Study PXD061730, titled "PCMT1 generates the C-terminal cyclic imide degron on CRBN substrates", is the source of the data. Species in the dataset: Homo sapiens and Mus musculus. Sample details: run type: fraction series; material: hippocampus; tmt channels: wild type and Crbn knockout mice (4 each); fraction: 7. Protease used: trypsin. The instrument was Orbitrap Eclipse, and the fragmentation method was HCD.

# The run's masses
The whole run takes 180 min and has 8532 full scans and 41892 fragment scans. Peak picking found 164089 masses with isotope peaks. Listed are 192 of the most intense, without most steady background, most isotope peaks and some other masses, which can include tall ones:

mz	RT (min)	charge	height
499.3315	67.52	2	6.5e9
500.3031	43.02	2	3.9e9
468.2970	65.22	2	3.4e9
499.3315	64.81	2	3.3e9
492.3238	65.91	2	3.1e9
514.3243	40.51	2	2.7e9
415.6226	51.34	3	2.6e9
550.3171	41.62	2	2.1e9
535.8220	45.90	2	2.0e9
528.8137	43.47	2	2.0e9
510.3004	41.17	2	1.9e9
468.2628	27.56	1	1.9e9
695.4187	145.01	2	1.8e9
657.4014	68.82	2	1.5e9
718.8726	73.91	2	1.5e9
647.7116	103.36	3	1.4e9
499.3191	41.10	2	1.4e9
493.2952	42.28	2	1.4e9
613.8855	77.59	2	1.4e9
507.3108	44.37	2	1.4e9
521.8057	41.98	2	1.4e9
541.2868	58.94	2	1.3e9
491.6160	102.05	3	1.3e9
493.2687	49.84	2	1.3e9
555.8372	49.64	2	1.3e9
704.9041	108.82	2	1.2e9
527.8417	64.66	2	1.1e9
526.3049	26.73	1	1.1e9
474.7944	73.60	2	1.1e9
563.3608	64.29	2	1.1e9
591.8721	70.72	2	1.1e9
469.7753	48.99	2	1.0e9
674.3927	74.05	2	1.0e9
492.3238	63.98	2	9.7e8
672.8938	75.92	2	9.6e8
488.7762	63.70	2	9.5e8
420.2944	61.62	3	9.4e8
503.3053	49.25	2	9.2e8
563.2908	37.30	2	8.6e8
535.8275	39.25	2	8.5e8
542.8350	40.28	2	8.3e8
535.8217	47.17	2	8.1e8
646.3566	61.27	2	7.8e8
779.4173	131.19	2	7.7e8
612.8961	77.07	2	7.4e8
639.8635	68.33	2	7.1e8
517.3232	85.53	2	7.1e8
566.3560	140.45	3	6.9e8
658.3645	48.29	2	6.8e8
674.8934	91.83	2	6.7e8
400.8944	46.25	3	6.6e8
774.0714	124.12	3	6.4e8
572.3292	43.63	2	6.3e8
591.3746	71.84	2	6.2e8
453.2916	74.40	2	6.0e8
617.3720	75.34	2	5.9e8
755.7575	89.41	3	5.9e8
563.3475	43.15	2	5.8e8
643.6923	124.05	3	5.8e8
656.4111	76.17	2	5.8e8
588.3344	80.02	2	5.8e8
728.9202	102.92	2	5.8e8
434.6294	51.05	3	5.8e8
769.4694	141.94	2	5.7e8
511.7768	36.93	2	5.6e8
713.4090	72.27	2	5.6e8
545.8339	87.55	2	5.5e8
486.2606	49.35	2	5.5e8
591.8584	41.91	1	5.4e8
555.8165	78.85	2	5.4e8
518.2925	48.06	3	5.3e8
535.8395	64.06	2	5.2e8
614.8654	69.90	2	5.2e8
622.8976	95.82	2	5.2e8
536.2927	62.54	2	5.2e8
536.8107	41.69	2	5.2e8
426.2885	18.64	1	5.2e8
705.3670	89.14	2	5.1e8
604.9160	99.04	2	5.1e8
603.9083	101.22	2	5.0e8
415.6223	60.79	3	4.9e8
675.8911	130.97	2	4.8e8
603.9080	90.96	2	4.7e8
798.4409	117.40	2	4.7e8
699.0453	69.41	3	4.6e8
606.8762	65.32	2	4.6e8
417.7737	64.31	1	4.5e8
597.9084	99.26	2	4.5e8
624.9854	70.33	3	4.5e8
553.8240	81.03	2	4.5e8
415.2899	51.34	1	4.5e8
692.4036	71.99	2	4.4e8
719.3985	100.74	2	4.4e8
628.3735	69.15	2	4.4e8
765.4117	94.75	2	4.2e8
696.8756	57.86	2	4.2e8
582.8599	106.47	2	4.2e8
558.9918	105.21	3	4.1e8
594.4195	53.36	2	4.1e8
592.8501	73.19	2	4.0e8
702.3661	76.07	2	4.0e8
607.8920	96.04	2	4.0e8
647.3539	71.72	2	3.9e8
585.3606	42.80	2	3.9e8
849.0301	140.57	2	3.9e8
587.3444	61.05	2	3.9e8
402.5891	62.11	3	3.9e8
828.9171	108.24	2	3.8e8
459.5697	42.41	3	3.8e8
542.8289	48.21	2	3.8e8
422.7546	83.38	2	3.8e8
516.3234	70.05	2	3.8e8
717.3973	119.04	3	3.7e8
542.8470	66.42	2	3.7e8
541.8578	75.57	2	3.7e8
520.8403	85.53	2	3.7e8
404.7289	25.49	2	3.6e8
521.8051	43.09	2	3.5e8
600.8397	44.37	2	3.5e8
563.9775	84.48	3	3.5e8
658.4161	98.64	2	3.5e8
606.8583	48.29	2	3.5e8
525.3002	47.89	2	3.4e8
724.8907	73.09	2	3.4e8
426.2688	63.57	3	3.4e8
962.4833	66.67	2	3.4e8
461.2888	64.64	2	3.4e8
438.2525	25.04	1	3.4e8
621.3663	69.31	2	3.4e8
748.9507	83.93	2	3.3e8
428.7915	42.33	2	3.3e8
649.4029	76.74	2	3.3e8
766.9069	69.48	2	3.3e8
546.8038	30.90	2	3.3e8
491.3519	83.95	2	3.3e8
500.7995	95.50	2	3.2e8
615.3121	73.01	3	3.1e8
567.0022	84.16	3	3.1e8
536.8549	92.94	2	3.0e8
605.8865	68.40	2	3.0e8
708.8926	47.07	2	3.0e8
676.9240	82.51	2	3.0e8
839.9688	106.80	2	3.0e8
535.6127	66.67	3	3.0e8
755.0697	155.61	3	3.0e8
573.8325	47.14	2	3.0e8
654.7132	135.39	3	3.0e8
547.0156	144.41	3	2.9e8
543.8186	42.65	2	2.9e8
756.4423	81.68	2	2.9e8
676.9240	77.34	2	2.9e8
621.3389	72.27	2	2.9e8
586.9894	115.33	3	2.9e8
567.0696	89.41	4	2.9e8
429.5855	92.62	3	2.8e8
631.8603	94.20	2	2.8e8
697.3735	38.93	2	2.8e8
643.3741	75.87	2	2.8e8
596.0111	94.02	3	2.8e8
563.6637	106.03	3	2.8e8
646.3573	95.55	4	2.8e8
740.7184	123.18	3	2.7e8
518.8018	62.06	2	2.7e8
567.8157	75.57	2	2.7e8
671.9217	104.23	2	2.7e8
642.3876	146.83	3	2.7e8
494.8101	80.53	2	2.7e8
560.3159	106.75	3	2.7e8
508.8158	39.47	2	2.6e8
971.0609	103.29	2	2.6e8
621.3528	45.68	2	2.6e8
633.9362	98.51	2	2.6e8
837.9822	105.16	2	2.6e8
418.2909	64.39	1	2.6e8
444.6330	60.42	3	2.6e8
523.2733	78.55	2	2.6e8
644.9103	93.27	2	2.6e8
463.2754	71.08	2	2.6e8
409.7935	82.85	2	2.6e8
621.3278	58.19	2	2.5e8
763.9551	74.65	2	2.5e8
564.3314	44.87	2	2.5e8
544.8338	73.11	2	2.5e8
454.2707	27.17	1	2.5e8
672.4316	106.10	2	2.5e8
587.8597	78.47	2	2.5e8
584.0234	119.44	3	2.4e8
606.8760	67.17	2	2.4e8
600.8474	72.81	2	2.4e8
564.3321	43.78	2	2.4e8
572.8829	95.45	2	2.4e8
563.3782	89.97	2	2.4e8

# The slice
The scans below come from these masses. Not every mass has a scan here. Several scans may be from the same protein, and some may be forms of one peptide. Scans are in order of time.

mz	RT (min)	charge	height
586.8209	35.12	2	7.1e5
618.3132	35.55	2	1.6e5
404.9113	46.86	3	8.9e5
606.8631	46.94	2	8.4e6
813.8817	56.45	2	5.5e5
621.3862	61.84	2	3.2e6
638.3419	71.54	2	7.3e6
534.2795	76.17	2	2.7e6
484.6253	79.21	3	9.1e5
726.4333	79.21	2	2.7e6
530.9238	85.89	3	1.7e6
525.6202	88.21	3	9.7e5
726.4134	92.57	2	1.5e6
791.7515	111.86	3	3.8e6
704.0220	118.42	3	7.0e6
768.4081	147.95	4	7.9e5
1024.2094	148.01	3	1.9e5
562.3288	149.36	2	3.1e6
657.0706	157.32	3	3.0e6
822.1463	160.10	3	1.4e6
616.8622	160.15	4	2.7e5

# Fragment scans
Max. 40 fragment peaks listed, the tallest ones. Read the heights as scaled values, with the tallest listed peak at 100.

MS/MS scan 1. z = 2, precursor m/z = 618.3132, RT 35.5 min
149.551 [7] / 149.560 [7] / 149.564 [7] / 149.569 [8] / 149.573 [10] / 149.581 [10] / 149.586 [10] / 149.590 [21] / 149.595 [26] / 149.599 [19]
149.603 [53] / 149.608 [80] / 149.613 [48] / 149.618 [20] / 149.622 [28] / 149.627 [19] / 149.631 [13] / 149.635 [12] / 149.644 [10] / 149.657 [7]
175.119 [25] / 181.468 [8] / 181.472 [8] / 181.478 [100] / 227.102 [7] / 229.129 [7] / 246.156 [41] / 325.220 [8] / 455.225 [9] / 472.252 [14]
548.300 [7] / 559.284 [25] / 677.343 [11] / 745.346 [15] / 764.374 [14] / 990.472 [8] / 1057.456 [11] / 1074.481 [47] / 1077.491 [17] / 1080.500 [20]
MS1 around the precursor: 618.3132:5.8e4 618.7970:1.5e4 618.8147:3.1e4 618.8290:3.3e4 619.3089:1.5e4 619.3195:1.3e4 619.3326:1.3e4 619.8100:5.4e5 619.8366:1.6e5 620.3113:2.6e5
Fragment ions:
| m/z | ion |
|---|---|
| 175.119 | y1 |
| 229.129 | y2-NH3 |
| 246.156 | y2 |
| 455.225 | y4-NH3 |
| 472.252 | y4 |
| 548.300 | b3 |
| 559.284 | y5 |
| 677.343 | b4 |
| 745.346 | y7 |
| 764.374 | b5 |
| 990.472 | b7 |
Leading candidate: [TMTpro]-GEGESPQ[Deamidated]AR 0.98

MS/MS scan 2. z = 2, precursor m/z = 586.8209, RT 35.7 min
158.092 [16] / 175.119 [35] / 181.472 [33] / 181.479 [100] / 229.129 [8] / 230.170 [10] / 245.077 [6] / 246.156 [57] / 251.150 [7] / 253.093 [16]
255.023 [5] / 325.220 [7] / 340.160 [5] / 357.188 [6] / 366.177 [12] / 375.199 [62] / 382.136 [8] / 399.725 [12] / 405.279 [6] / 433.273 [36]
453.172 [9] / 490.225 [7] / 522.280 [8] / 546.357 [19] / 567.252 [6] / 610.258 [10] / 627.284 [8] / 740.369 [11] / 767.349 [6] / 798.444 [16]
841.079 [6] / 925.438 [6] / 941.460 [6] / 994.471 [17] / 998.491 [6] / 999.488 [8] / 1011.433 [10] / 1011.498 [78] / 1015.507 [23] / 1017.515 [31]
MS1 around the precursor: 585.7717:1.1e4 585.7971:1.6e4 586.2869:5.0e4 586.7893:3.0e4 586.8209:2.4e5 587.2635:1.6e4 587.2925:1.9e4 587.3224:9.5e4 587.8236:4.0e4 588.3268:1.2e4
Fragment ions:
| m/z | ion |
|---|---|
| 158.092 | y1-NH3 |
| 175.119 | y1 |
| 229.129 | y2-NH3 |
| 245.077 | internal DE |
| 246.156 | y2 |
| 251.150 | internal LH |
| 253.093 | internal HD |
| 357.188 | y3-H2O |
| 366.177 | internal LHD |
| 375.199 | y3 |
| 382.136 | internal HDE |
| 399.725 | b4²⁺ |
| 405.279 | a1 |
| 433.273 | b1 |
| 453.172 | internal HDEA |
| 490.225 | y4 |
| 546.357 | b2 |
| 610.258 | y5-NH3 |
| 627.284 | y5 |
| 740.369 | y6 |
| 798.444 | b4 |
Leading candidate: [TMTpro]-QLHDEAR 0.99

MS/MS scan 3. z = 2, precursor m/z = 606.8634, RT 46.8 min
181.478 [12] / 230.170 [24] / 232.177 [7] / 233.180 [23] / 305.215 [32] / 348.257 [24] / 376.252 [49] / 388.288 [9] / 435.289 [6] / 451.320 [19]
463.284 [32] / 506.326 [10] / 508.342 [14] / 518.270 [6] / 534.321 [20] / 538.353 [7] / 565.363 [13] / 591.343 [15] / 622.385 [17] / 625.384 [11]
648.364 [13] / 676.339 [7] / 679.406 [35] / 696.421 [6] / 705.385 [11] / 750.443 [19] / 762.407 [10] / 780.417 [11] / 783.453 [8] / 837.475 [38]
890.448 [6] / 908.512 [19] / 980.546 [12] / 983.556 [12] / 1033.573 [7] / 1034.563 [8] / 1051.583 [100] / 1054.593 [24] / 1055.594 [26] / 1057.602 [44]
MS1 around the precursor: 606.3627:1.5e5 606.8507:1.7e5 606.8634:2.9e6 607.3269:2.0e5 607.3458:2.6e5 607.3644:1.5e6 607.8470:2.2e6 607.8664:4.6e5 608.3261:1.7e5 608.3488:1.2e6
Fragment ions:
| m/z | ion |
|---|---|
| 305.215 | whole tag |
| 348.257 | a1 |
| 376.252 | b1 |
| 435.289 | a2 |
| 451.320 | y1 |
| 463.284 | b2 |
| 506.326 | a3 |
| 508.342 | y2 |
| 534.321 | b3 |
| 565.363 | y3 |
| 591.343 | b4 |
| 622.385 | y4 |
| 648.364 | b5 |
| 679.406 | y5 |
| 705.385 | b6 |
| 750.443 | y6 |
| 762.407 | b7 |
| 837.475 | y7 |
Leading candidate: [TMTpro]-ASAGGGGK[TMTpro] 0.99

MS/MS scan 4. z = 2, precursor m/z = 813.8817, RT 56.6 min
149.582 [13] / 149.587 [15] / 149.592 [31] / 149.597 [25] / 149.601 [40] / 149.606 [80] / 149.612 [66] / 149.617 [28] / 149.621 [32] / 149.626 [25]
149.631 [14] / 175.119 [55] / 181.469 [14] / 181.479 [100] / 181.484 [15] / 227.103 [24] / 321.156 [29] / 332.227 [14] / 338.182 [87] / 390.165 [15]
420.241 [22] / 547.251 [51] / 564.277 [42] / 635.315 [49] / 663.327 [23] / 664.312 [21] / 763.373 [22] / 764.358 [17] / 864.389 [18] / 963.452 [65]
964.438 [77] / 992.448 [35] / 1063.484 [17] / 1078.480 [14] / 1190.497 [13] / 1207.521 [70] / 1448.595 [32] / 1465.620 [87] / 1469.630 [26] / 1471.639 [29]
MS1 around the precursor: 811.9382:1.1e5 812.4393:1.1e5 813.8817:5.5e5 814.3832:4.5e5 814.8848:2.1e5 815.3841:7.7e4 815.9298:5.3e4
Fragment ions:
| m/z | ion |
|---|---|
| 175.119 | y1 |
| 227.103 | internal PE |
| 321.156 | y2-NH3 |
| 338.182 | y2 |
| 390.165 | internal PEY |
| 420.241 | b1 |
| 547.251 | y4-NH3 |
| 564.277 | y4 |
| 635.315 | y5 |
| 664.312 | b3 |
| 763.373 | y6 |
| 864.389 | b5 |
| 963.452 | y8 |
| 992.448 | b6 |
| 1063.484 | b7 |
| 1078.480 | y9 |
| 1190.497 | y10-NH3 |
| 1207.521 | y10 |
Leading candidate: [TMTpro]-DQ[Deamidated]DAEQAPEYR 0.95

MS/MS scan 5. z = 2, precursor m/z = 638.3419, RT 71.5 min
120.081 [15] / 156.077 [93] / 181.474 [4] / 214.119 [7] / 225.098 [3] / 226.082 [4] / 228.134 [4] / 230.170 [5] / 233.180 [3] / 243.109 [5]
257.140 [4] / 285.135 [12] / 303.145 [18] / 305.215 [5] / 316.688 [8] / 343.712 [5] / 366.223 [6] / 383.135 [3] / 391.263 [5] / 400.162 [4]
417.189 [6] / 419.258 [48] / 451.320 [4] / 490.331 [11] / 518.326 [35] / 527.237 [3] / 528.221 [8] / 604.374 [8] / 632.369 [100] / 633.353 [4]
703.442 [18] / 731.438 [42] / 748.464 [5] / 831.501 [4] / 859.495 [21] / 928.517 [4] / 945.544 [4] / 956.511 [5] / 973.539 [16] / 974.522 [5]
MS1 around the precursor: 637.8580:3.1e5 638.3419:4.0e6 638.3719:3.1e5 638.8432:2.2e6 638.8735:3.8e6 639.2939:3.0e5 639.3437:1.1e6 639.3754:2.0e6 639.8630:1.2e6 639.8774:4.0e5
Fragment ions:
| m/z | ion |
|---|---|
| 120.081 | immonium F |
| 156.077 | y1 |
| 214.119 | internal VN |
| 228.134 | internal VQ |
| 243.109 | internal QN |
| 285.135 | y2-H2O |
| 303.145 | y2 |
| 305.215 | whole tag |
| 391.263 | a1 |
| 400.162 | y3-NH3 |
| 417.189 | y3 |
| 419.258 | b1 |
| 490.331 | a2 |
| 518.326 | b2 |
| 527.237 | y4-H2O |
| 528.221 | y4-NH3 |
| 604.374 | a3 |
| 632.369 | b3 |
| 703.442 | a4 |
| 731.438 | b4 |
| 831.501 | a5 |
| 859.495 | b5 |
| 945.544 | a6 |
| 956.511 | b6-NH3 |
| 973.539 | b6 |
Leading candidate: [TMTpro]-NVNVQNFH 0.99

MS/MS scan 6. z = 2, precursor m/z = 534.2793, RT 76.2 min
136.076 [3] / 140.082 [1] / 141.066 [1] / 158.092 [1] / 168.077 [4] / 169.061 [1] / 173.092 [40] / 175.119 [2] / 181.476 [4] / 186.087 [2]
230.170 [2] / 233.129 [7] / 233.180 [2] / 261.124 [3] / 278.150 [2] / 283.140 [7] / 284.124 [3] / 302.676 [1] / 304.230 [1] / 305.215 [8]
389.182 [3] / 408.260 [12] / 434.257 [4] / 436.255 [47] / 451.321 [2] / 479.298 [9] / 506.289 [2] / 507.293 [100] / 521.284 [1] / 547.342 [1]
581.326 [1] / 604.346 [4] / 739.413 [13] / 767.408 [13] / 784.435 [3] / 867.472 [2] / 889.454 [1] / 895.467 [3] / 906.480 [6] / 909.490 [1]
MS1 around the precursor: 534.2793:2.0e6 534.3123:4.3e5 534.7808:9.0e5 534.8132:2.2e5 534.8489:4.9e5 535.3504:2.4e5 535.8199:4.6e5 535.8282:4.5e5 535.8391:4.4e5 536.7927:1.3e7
Fragment ions:
| m/z | ion |
|---|---|
| 136.076 | immonium Y |
| 158.092 | internal QG-CO |
| 173.092 | y2 |
| 186.087 | internal QG |
| 233.129 | internal PY-CO |
| 261.124 | internal PY |
| 283.140 | y3-H2O |
| 284.124 | y3-NH3 |
| 305.215 | whole tag |
| 389.182 | internal PYQ |
| 408.260 | a1 |
| 436.255 | b1 |
| 479.298 | a2 |
| 507.293 | b2 |
| 604.346 | b3 |
| 739.413 | a4 |
| 767.408 | b4 |
| 867.472 | a5 |
| 895.467 | b5 |
Leading candidate: [TMTpro]-MAPYQGP 0.95

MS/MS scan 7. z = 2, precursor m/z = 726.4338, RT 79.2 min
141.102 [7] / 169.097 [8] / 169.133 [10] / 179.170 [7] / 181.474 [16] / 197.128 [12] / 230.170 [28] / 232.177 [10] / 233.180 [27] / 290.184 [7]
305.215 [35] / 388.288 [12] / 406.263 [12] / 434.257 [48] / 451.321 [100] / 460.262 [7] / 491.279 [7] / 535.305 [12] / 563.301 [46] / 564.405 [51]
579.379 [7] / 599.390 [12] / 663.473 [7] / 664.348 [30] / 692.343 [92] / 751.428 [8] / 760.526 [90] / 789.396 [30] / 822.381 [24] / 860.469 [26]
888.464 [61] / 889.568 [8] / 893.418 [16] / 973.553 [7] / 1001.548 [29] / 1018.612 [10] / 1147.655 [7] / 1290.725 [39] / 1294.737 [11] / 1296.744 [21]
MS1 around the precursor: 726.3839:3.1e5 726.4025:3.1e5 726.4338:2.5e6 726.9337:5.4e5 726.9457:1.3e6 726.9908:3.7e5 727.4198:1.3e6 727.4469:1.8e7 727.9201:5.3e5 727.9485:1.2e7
Fragment ions:
| m/z | ion |
|---|---|
| 169.133 | internal PV-CO |
| 197.128 | internal PV |
| 305.215 | whole tag |
| 406.263 | a1 |
| 434.257 | b1 |
| 451.321 | y1 |
| 535.305 | a2 |
| 563.301 | b2 |
| 564.405 | y2 |
| 663.473 | y3 |
| 664.348 | a3 |
| 692.343 | b3 |
| 760.526 | y4 |
| 789.396 | b4 |
| 860.469 | a5 |
| 888.464 | b5 |
| 889.568 | y5 |
| 973.553 | a6 |
| 1001.548 | b6 |
| 1018.612 | y6 |
Leading candidate: [TMTpro]-EEEPVIK[TMTpro] 0.99

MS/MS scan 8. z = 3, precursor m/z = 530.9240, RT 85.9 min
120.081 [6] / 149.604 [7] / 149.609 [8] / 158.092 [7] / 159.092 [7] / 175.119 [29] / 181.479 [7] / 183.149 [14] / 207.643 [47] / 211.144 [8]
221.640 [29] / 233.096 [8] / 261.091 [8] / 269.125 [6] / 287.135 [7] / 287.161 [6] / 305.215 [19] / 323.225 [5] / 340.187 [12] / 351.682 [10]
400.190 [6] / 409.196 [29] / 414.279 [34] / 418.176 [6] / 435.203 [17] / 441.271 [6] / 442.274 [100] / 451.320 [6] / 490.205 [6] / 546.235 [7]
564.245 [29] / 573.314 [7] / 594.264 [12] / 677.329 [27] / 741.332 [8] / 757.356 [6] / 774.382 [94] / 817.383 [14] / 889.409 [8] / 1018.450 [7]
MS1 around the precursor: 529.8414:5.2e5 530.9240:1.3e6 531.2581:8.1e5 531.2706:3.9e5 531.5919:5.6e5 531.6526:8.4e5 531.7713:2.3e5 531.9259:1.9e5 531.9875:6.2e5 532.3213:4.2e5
Fragment ions:
| m/z | ion |
|---|---|
| 158.092 | y1-NH3 |
| 175.119 | y1 |
| 183.149 | internal PL-CO |
| 211.144 | internal PL |
| 221.640 | b1²⁺ |
| 233.096 | internal ME-CO |
| 261.091 | internal ME |
| 287.135 | y2-NH3 |
| 287.161 | b2²⁺ |
| 305.215 | whole tag |
| 340.187 | internal PLE |
| 351.682 | b3²⁺ |
| 400.190 | b4-H2O²⁺ |
| 409.196 | b4²⁺ |
| 414.279 | a1 |
| 418.176 | y3-NH3 |
| 435.203 | y3 |
| 442.274 | b1 |
| 546.235 | y4-H2O |
| 564.245 | y4 |
| 573.314 | b2 |
| 677.329 | y5 |
| 757.356 | y6-NH3 |
| 774.382 | y6 |
| 817.383 | b4 |
| 889.409 | y7 |
| 1018.450 | y8 |
Leading candidate: [TMTpro]-HMEDPLEMER 0.99

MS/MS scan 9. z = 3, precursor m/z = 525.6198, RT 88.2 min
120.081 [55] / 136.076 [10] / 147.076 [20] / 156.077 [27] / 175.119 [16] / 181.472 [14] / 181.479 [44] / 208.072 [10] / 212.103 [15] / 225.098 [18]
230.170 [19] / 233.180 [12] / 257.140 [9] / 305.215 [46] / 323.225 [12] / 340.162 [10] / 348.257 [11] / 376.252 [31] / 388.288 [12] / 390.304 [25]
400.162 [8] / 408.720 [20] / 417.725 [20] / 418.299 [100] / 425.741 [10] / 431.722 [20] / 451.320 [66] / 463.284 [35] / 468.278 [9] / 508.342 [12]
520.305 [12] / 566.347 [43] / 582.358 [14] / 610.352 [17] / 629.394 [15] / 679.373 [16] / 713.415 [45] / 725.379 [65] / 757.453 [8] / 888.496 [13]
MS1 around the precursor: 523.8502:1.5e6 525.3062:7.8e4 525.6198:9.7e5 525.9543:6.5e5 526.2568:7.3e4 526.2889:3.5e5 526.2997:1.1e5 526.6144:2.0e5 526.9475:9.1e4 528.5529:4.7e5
Fragment ions:
| m/z | ion |
|---|---|
| 120.081 | immonium F |
| 305.215 | whole tag |
| 348.257 | a1 |
| 376.252 | b1 |
| 400.162 | internal FN[Deamidated]H |
| 425.741 | y4²⁺ |
| 431.722 | b5²⁺ |
| 451.320 | y1 |
| 463.284 | b2 |
| 566.347 | y2 |
| 582.358 | a3 |
| 610.352 | b3 |
| 713.415 | y3 |
| 725.379 | b4 |
Leading candidate: [TMTpro]-ASFN[Deamidated]HFDK[TMTpro] 0.99

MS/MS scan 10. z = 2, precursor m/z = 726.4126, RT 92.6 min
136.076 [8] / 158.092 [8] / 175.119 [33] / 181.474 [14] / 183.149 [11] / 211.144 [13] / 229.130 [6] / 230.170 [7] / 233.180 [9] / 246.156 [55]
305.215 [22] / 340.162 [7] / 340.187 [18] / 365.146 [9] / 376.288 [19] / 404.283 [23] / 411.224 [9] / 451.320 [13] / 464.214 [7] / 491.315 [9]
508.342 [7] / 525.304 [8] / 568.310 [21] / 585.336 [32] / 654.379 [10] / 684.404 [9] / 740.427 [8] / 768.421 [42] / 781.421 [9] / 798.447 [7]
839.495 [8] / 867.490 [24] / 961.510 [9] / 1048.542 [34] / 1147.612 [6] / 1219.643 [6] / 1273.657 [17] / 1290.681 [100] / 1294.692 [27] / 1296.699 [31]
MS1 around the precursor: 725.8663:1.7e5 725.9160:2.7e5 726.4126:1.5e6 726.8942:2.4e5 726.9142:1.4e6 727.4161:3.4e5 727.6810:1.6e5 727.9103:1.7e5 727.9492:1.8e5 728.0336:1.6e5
Fragment ions:
| m/z | ion |
|---|---|
| 136.076 | immonium Y |
| 158.092 | y1-NH3 |
| 175.119 | y1 |
| 183.149 | internal PL-CO |
| 211.144 | internal PL |
| 229.130 | y2-NH3 |
| 246.156 | y2 |
| 305.215 | whole tag |
| 340.187 | internal PLE |
| 365.146 | internal SYN |
| 376.288 | a1 |
| 404.283 | b1 |
| 411.224 | internal PLEA |
| 464.214 | internal SYNV |
| 491.315 | b2 |
| 568.310 | y5-NH3 |
| 585.336 | y5 |
| 654.379 | b3 |
| 684.404 | y6 |
| 740.427 | a4 |
| 768.421 | b4 |
| 781.421 | y7-NH3 |
| 798.447 | y7 |
| 839.495 | a5 |
| 867.490 | b5 |
| 961.510 | y8 |
| 1048.542 | y9 |
Leading candidate: [TMTpro]-VSYNVPLEAR 0.99

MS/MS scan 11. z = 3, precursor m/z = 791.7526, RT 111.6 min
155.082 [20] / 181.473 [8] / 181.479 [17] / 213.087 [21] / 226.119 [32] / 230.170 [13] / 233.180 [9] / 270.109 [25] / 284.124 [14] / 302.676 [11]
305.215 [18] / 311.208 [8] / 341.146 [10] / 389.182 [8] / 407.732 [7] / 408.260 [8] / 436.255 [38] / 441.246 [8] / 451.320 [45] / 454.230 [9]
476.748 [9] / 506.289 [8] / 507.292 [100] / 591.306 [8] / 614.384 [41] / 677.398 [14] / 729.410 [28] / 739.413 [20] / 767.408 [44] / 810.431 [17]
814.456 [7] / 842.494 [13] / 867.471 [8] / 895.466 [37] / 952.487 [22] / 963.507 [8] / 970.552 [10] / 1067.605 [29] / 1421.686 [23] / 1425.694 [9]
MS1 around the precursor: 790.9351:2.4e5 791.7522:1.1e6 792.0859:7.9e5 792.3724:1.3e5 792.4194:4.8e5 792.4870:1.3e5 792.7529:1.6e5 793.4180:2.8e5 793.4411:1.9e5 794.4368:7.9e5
Compared with scan 6, the neutral mass is about 1305.69 Da heavier. Recurring here: that scan's b1, b2, b4 and b5.
Fragment ions:
| m/z | ion |
|---|---|
| 155.082 | internal GP |
| 213.087 | internal PD |
| 226.119 | internal APG |
| 270.109 | internal GPD |
| 284.124 | internal PDA |
| 305.215 | whole tag |
| 341.146 | internal GPDA |
| 389.182 | internal PYQ |
| 408.260 | a1 |
| 436.255 | b1 |
| 451.320 | y1 |
| 454.230 | internal PGALD |
| 507.292 | b2 |
| 614.384 | y2 |
| 729.410 | y3 |
| 739.413 | a4 |
| 767.408 | b4 |
| 842.494 | y4 |
| 867.471 | a5 |
| 895.466 | b5 |
| 952.487 | b6 |
| 970.552 | y6 |
| 1067.605 | y7 |
Leading candidate: [TMTpro]-MAPYQGPDAAPGALDYK[TMTpro] 0.99

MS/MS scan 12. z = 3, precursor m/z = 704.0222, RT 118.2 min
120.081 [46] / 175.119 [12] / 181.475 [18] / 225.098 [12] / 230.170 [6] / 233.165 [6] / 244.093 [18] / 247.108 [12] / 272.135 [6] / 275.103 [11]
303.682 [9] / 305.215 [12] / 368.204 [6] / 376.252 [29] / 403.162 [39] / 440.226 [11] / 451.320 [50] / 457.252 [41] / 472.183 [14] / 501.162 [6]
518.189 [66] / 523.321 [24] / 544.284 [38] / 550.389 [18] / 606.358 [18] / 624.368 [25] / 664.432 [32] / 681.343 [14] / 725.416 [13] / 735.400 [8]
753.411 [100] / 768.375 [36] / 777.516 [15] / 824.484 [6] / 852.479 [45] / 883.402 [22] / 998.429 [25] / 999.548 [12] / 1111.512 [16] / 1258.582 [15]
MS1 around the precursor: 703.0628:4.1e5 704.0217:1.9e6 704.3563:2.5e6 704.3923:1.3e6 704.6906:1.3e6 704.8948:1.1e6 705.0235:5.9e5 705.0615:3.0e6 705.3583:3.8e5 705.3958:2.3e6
Fragment ions:
| m/z | ion |
|---|---|
| 120.081 | immonium F |
| 175.119 | y1 |
| 225.098 | internal SH |
| 272.135 | y2-NH3 |
| 305.215 | whole tag |
| 376.252 | b1 |
| 440.226 | y4-NH3 |
| 457.252 | y4 |
| 523.321 | b2 |
| 544.284 | y5 |
| 606.358 | b3-H2O |
| 624.368 | b3 |
| 681.343 | y6 |
| 725.416 | a4 |
| 735.400 | b4-H2O |
| 753.411 | b4 |
| 768.375 | y7 |
| 824.484 | a5 |
| 852.479 | b5 |
| 883.402 | y8 |
| 998.429 | y9 |
| 999.548 | b6 |
| 1111.512 | y10 |
| 1258.582 | y11 |
Leading candidate: [TMTpro]-AFTEVFLDDSHSPANR 0.99

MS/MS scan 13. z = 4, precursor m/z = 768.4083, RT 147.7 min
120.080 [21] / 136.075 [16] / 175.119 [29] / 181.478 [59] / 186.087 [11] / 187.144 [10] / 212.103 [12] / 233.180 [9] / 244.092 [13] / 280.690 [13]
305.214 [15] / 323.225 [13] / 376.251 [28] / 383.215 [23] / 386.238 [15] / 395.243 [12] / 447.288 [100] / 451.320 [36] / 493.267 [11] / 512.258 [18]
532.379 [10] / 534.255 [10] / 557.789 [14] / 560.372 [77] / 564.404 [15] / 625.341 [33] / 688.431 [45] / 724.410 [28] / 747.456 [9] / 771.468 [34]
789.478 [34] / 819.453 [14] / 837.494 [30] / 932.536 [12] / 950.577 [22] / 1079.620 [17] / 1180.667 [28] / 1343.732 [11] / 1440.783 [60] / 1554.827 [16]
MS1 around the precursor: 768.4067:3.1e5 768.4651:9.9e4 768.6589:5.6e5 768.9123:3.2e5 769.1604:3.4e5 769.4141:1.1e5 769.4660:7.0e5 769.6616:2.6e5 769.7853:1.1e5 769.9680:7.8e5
Fragment ions:
| m/z | ion |
|---|---|
| 136.075 | immonium Y |
| 175.119 | y1 |
| 186.087 | internal QG |
| 212.103 | internal NP |
| 244.092 | internal DQ |
| 305.214 | whole tag |
| 376.251 | b1 |
| 383.215 | y3 |
| 447.288 | b2 |
| 512.258 | y4 |
| 532.379 | a3 |
| 560.372 | b3 |
| 625.341 | y5 |
| 688.431 | b4 |
| 724.410 | y6 |
| 771.468 | b5-H2O |
| 789.478 | b5 |
| 837.494 | y7 |
| 950.577 | y8 |
| 1079.620 | y9 |
| 1180.667 | y10 |
| 1343.732 | y11 |
| 1440.783 | y12 |
| 1554.827 | y13 |
Leading candidate: [TMTpro]-AALQTIGEDQGQNPYTELLVLEAHR 0.99

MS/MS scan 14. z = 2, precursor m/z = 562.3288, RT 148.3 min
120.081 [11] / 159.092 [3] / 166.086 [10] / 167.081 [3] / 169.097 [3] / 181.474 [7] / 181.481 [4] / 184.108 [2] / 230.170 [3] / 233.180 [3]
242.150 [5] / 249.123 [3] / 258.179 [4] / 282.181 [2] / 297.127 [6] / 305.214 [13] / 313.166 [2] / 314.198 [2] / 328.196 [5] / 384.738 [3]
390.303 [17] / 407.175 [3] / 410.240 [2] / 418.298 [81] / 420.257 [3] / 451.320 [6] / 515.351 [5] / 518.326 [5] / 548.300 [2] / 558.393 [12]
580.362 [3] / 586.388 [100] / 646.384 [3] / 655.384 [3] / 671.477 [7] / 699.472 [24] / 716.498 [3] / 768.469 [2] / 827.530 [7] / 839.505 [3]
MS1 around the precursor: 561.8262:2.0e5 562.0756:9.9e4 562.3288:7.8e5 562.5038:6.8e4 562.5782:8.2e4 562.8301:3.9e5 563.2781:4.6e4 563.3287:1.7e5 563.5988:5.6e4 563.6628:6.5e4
Fragment ions:
| m/z | ion |
|---|---|
| 120.081 | immonium F |
| 166.086 | y1 |
| 169.097 | internal PA |
| 242.150 | internal LQ |
| 282.181 | internal PAL |
| 297.127 | y2 |
| 305.214 | whole tag |
| 390.303 | a1 |
| 407.175 | y3-H2O |
| 410.240 | internal PALQ |
| 418.298 | b1 |
| 515.351 | b2 |
| 558.393 | a3 |
| 586.388 | b3 |
| 671.477 | a4 |
| 699.472 | b4 |
| 827.530 | b5 |
Leading candidate: [TMTpro]-LPALQMF 0.99

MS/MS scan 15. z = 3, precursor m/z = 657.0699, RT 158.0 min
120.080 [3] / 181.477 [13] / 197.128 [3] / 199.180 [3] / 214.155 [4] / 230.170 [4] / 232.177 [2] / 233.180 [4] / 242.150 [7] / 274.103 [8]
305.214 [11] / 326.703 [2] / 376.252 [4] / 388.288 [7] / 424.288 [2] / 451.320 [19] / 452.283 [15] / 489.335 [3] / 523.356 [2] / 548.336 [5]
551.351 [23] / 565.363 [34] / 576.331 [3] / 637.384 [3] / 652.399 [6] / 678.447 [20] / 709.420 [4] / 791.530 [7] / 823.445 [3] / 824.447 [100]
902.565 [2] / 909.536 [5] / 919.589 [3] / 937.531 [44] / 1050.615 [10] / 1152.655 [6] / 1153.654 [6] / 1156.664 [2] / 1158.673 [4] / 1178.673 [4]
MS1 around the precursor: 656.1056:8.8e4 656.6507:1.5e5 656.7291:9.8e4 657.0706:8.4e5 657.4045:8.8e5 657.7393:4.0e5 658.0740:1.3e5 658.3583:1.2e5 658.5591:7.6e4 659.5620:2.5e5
Fragment ions:
| m/z | ion |
|---|---|
| 120.080 | immonium F |
| 214.155 | internal IQ-CO |
| 242.150 | internal IQ |
| 274.103 | internal TGD |
| 305.214 | whole tag |
| 424.288 | a1 |
| 451.320 | y1 |
| 452.283 | b1 |
| 523.356 | a2 |
| 548.336 | y2-NH3 |
| 551.351 | b2 |
| 565.363 | y2 |
| 652.399 | b3 |
| 678.447 | y3 |
| 709.420 | b4 |
| 791.530 | y4 |
| 824.447 | b5 |
| 902.565 | y5-NH3 |
| 909.536 | a6 |
| 919.589 | y5 |
| 937.531 | b6 |
| 1050.615 | b7 |
| 1178.673 | b8 |
Leading candidate: [TMTpro]-FVTGDIIQIINK[TMTpro] 0.99

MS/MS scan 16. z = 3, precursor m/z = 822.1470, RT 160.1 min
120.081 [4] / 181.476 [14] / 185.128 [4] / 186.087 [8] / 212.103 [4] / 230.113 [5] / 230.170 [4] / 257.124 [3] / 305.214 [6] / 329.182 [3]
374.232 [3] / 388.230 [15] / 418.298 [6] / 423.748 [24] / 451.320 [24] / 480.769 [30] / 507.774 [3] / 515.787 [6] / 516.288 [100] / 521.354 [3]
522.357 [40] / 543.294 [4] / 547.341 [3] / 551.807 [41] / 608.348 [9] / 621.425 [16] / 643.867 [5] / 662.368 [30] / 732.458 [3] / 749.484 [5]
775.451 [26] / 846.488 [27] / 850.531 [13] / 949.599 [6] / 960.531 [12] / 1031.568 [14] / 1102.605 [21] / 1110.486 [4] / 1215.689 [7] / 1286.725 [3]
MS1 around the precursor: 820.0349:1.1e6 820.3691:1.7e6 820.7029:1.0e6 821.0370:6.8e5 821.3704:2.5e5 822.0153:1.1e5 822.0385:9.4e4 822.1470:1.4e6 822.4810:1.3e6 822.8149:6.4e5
Fragment ions:
| m/z | ion |
|---|---|
| 185.128 | internal IA |
| 186.087 | internal AN |
| 212.103 | internal TQ-H2O |
| 230.113 | internal TQ |
| 257.124 | internal ANA |
| 305.214 | whole tag |
| 329.182 | internal VTQ |
| 418.298 | b1 |
| 451.320 | y1 |
| 522.357 | y2 |
| 547.341 | b2 |
| 621.425 | y3 |
| 662.368 | b3 |
| 732.458 | y4-NH3 |
| 749.484 | y4 |
| 775.451 | b4 |
| 846.488 | b5 |
| 850.531 | y5 |
| 949.599 | y6 |
| 960.531 | b6 |
| 1031.568 | b7 |
| 1102.605 | b8 |
| 1215.689 | b9 |
| 1286.725 | b10 |
Leading candidate: [TMTpro]-LEDIANAALAASAVTQVAK[TMTpro] 0.99

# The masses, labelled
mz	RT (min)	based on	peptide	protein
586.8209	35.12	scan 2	[TMTpro]-QLHDEAR	Vcl
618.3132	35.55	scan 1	[TMTpro]-GEGESPQ[Deamidated]AR	Vcl
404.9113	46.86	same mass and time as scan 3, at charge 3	[TMTpro]-ASAGGGGK[TMTpro]	Pcca
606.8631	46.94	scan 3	[TMTpro]-ASAGGGGK[TMTpro]	Pcca
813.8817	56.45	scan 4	[TMTpro]-DQ[Deamidated]DAEQAPEYR	Mog
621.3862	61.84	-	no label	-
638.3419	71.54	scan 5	[TMTpro]-NVNVQNFH	Actn4 (or a close relative)
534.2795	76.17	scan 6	[TMTpro]-MAPYQGP	Actn4 (or a close relative)
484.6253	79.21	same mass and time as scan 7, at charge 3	[TMTpro]-EEEPVIK[TMTpro]	Atg2b
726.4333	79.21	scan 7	[TMTpro]-EEEPVIK[TMTpro]	Atg2b
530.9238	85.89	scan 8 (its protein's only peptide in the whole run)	[TMTpro]-HMEDPLEMER	Cygb (rests on one peptide)
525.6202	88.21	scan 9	[TMTpro]-ASFN[Deamidated]HFDK[TMTpro]	Actn4
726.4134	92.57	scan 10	[TMTpro]-VSYNVPLEAR	Reln
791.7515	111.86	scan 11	[TMTpro]-MAPYQGPDAAPGALDYK[TMTpro]	Actn4
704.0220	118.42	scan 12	[TMTpro]-AFTEVFLDDSHSPANR	Atg2b
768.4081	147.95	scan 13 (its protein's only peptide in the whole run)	[TMTpro]-AALQTIGEDQGQNPYTELLVLEAHR	Wdr41 (rests on one peptide)
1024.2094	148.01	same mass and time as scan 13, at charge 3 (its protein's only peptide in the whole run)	[TMTpro]-AALQTIGEDQGQNPYTELLVLEAHR	Wdr41 (rests on one peptide)
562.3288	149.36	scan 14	[TMTpro]-LPALQMF	Mpp1
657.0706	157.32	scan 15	[TMTpro]-FVTGDIIQIINK[TMTpro]	Mpp1
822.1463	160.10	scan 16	[TMTpro]-LEDIANAALAASAVTQVAK[TMTpro]	Scfd1
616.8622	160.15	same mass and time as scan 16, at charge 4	[TMTpro]-LEDIANAALAASAVTQVAK[TMTpro]	Scfd1

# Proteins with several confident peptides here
- Scans 1 and 2: 2 peptides of Vinculin (Vcl, Q64727). These scans cover residues 562-570 and 904-910 of its 1066 residues.
- Scans 5, 6, 9 and 11: 4 peptides of Alpha-actinin-4 (Actn4, P57780). These scans cover residues 183-190, 773-780 and 884-900 of its 912 residues. 2 of the peptides could also come from a close relative.
- Scans 7 and 12: 2 peptides of Autophagy-related protein 2 homolog B (Atg2b, Q80XK6). These scans cover residues 723-738 and 1504-1510 of its 2075 residues.
- Scans 14 and 15: 2 peptides of 55 kDa erythrocyte membrane protein (Mpp1, P70290). These scans cover residues 156-162 and 186-197 of its 466 residues.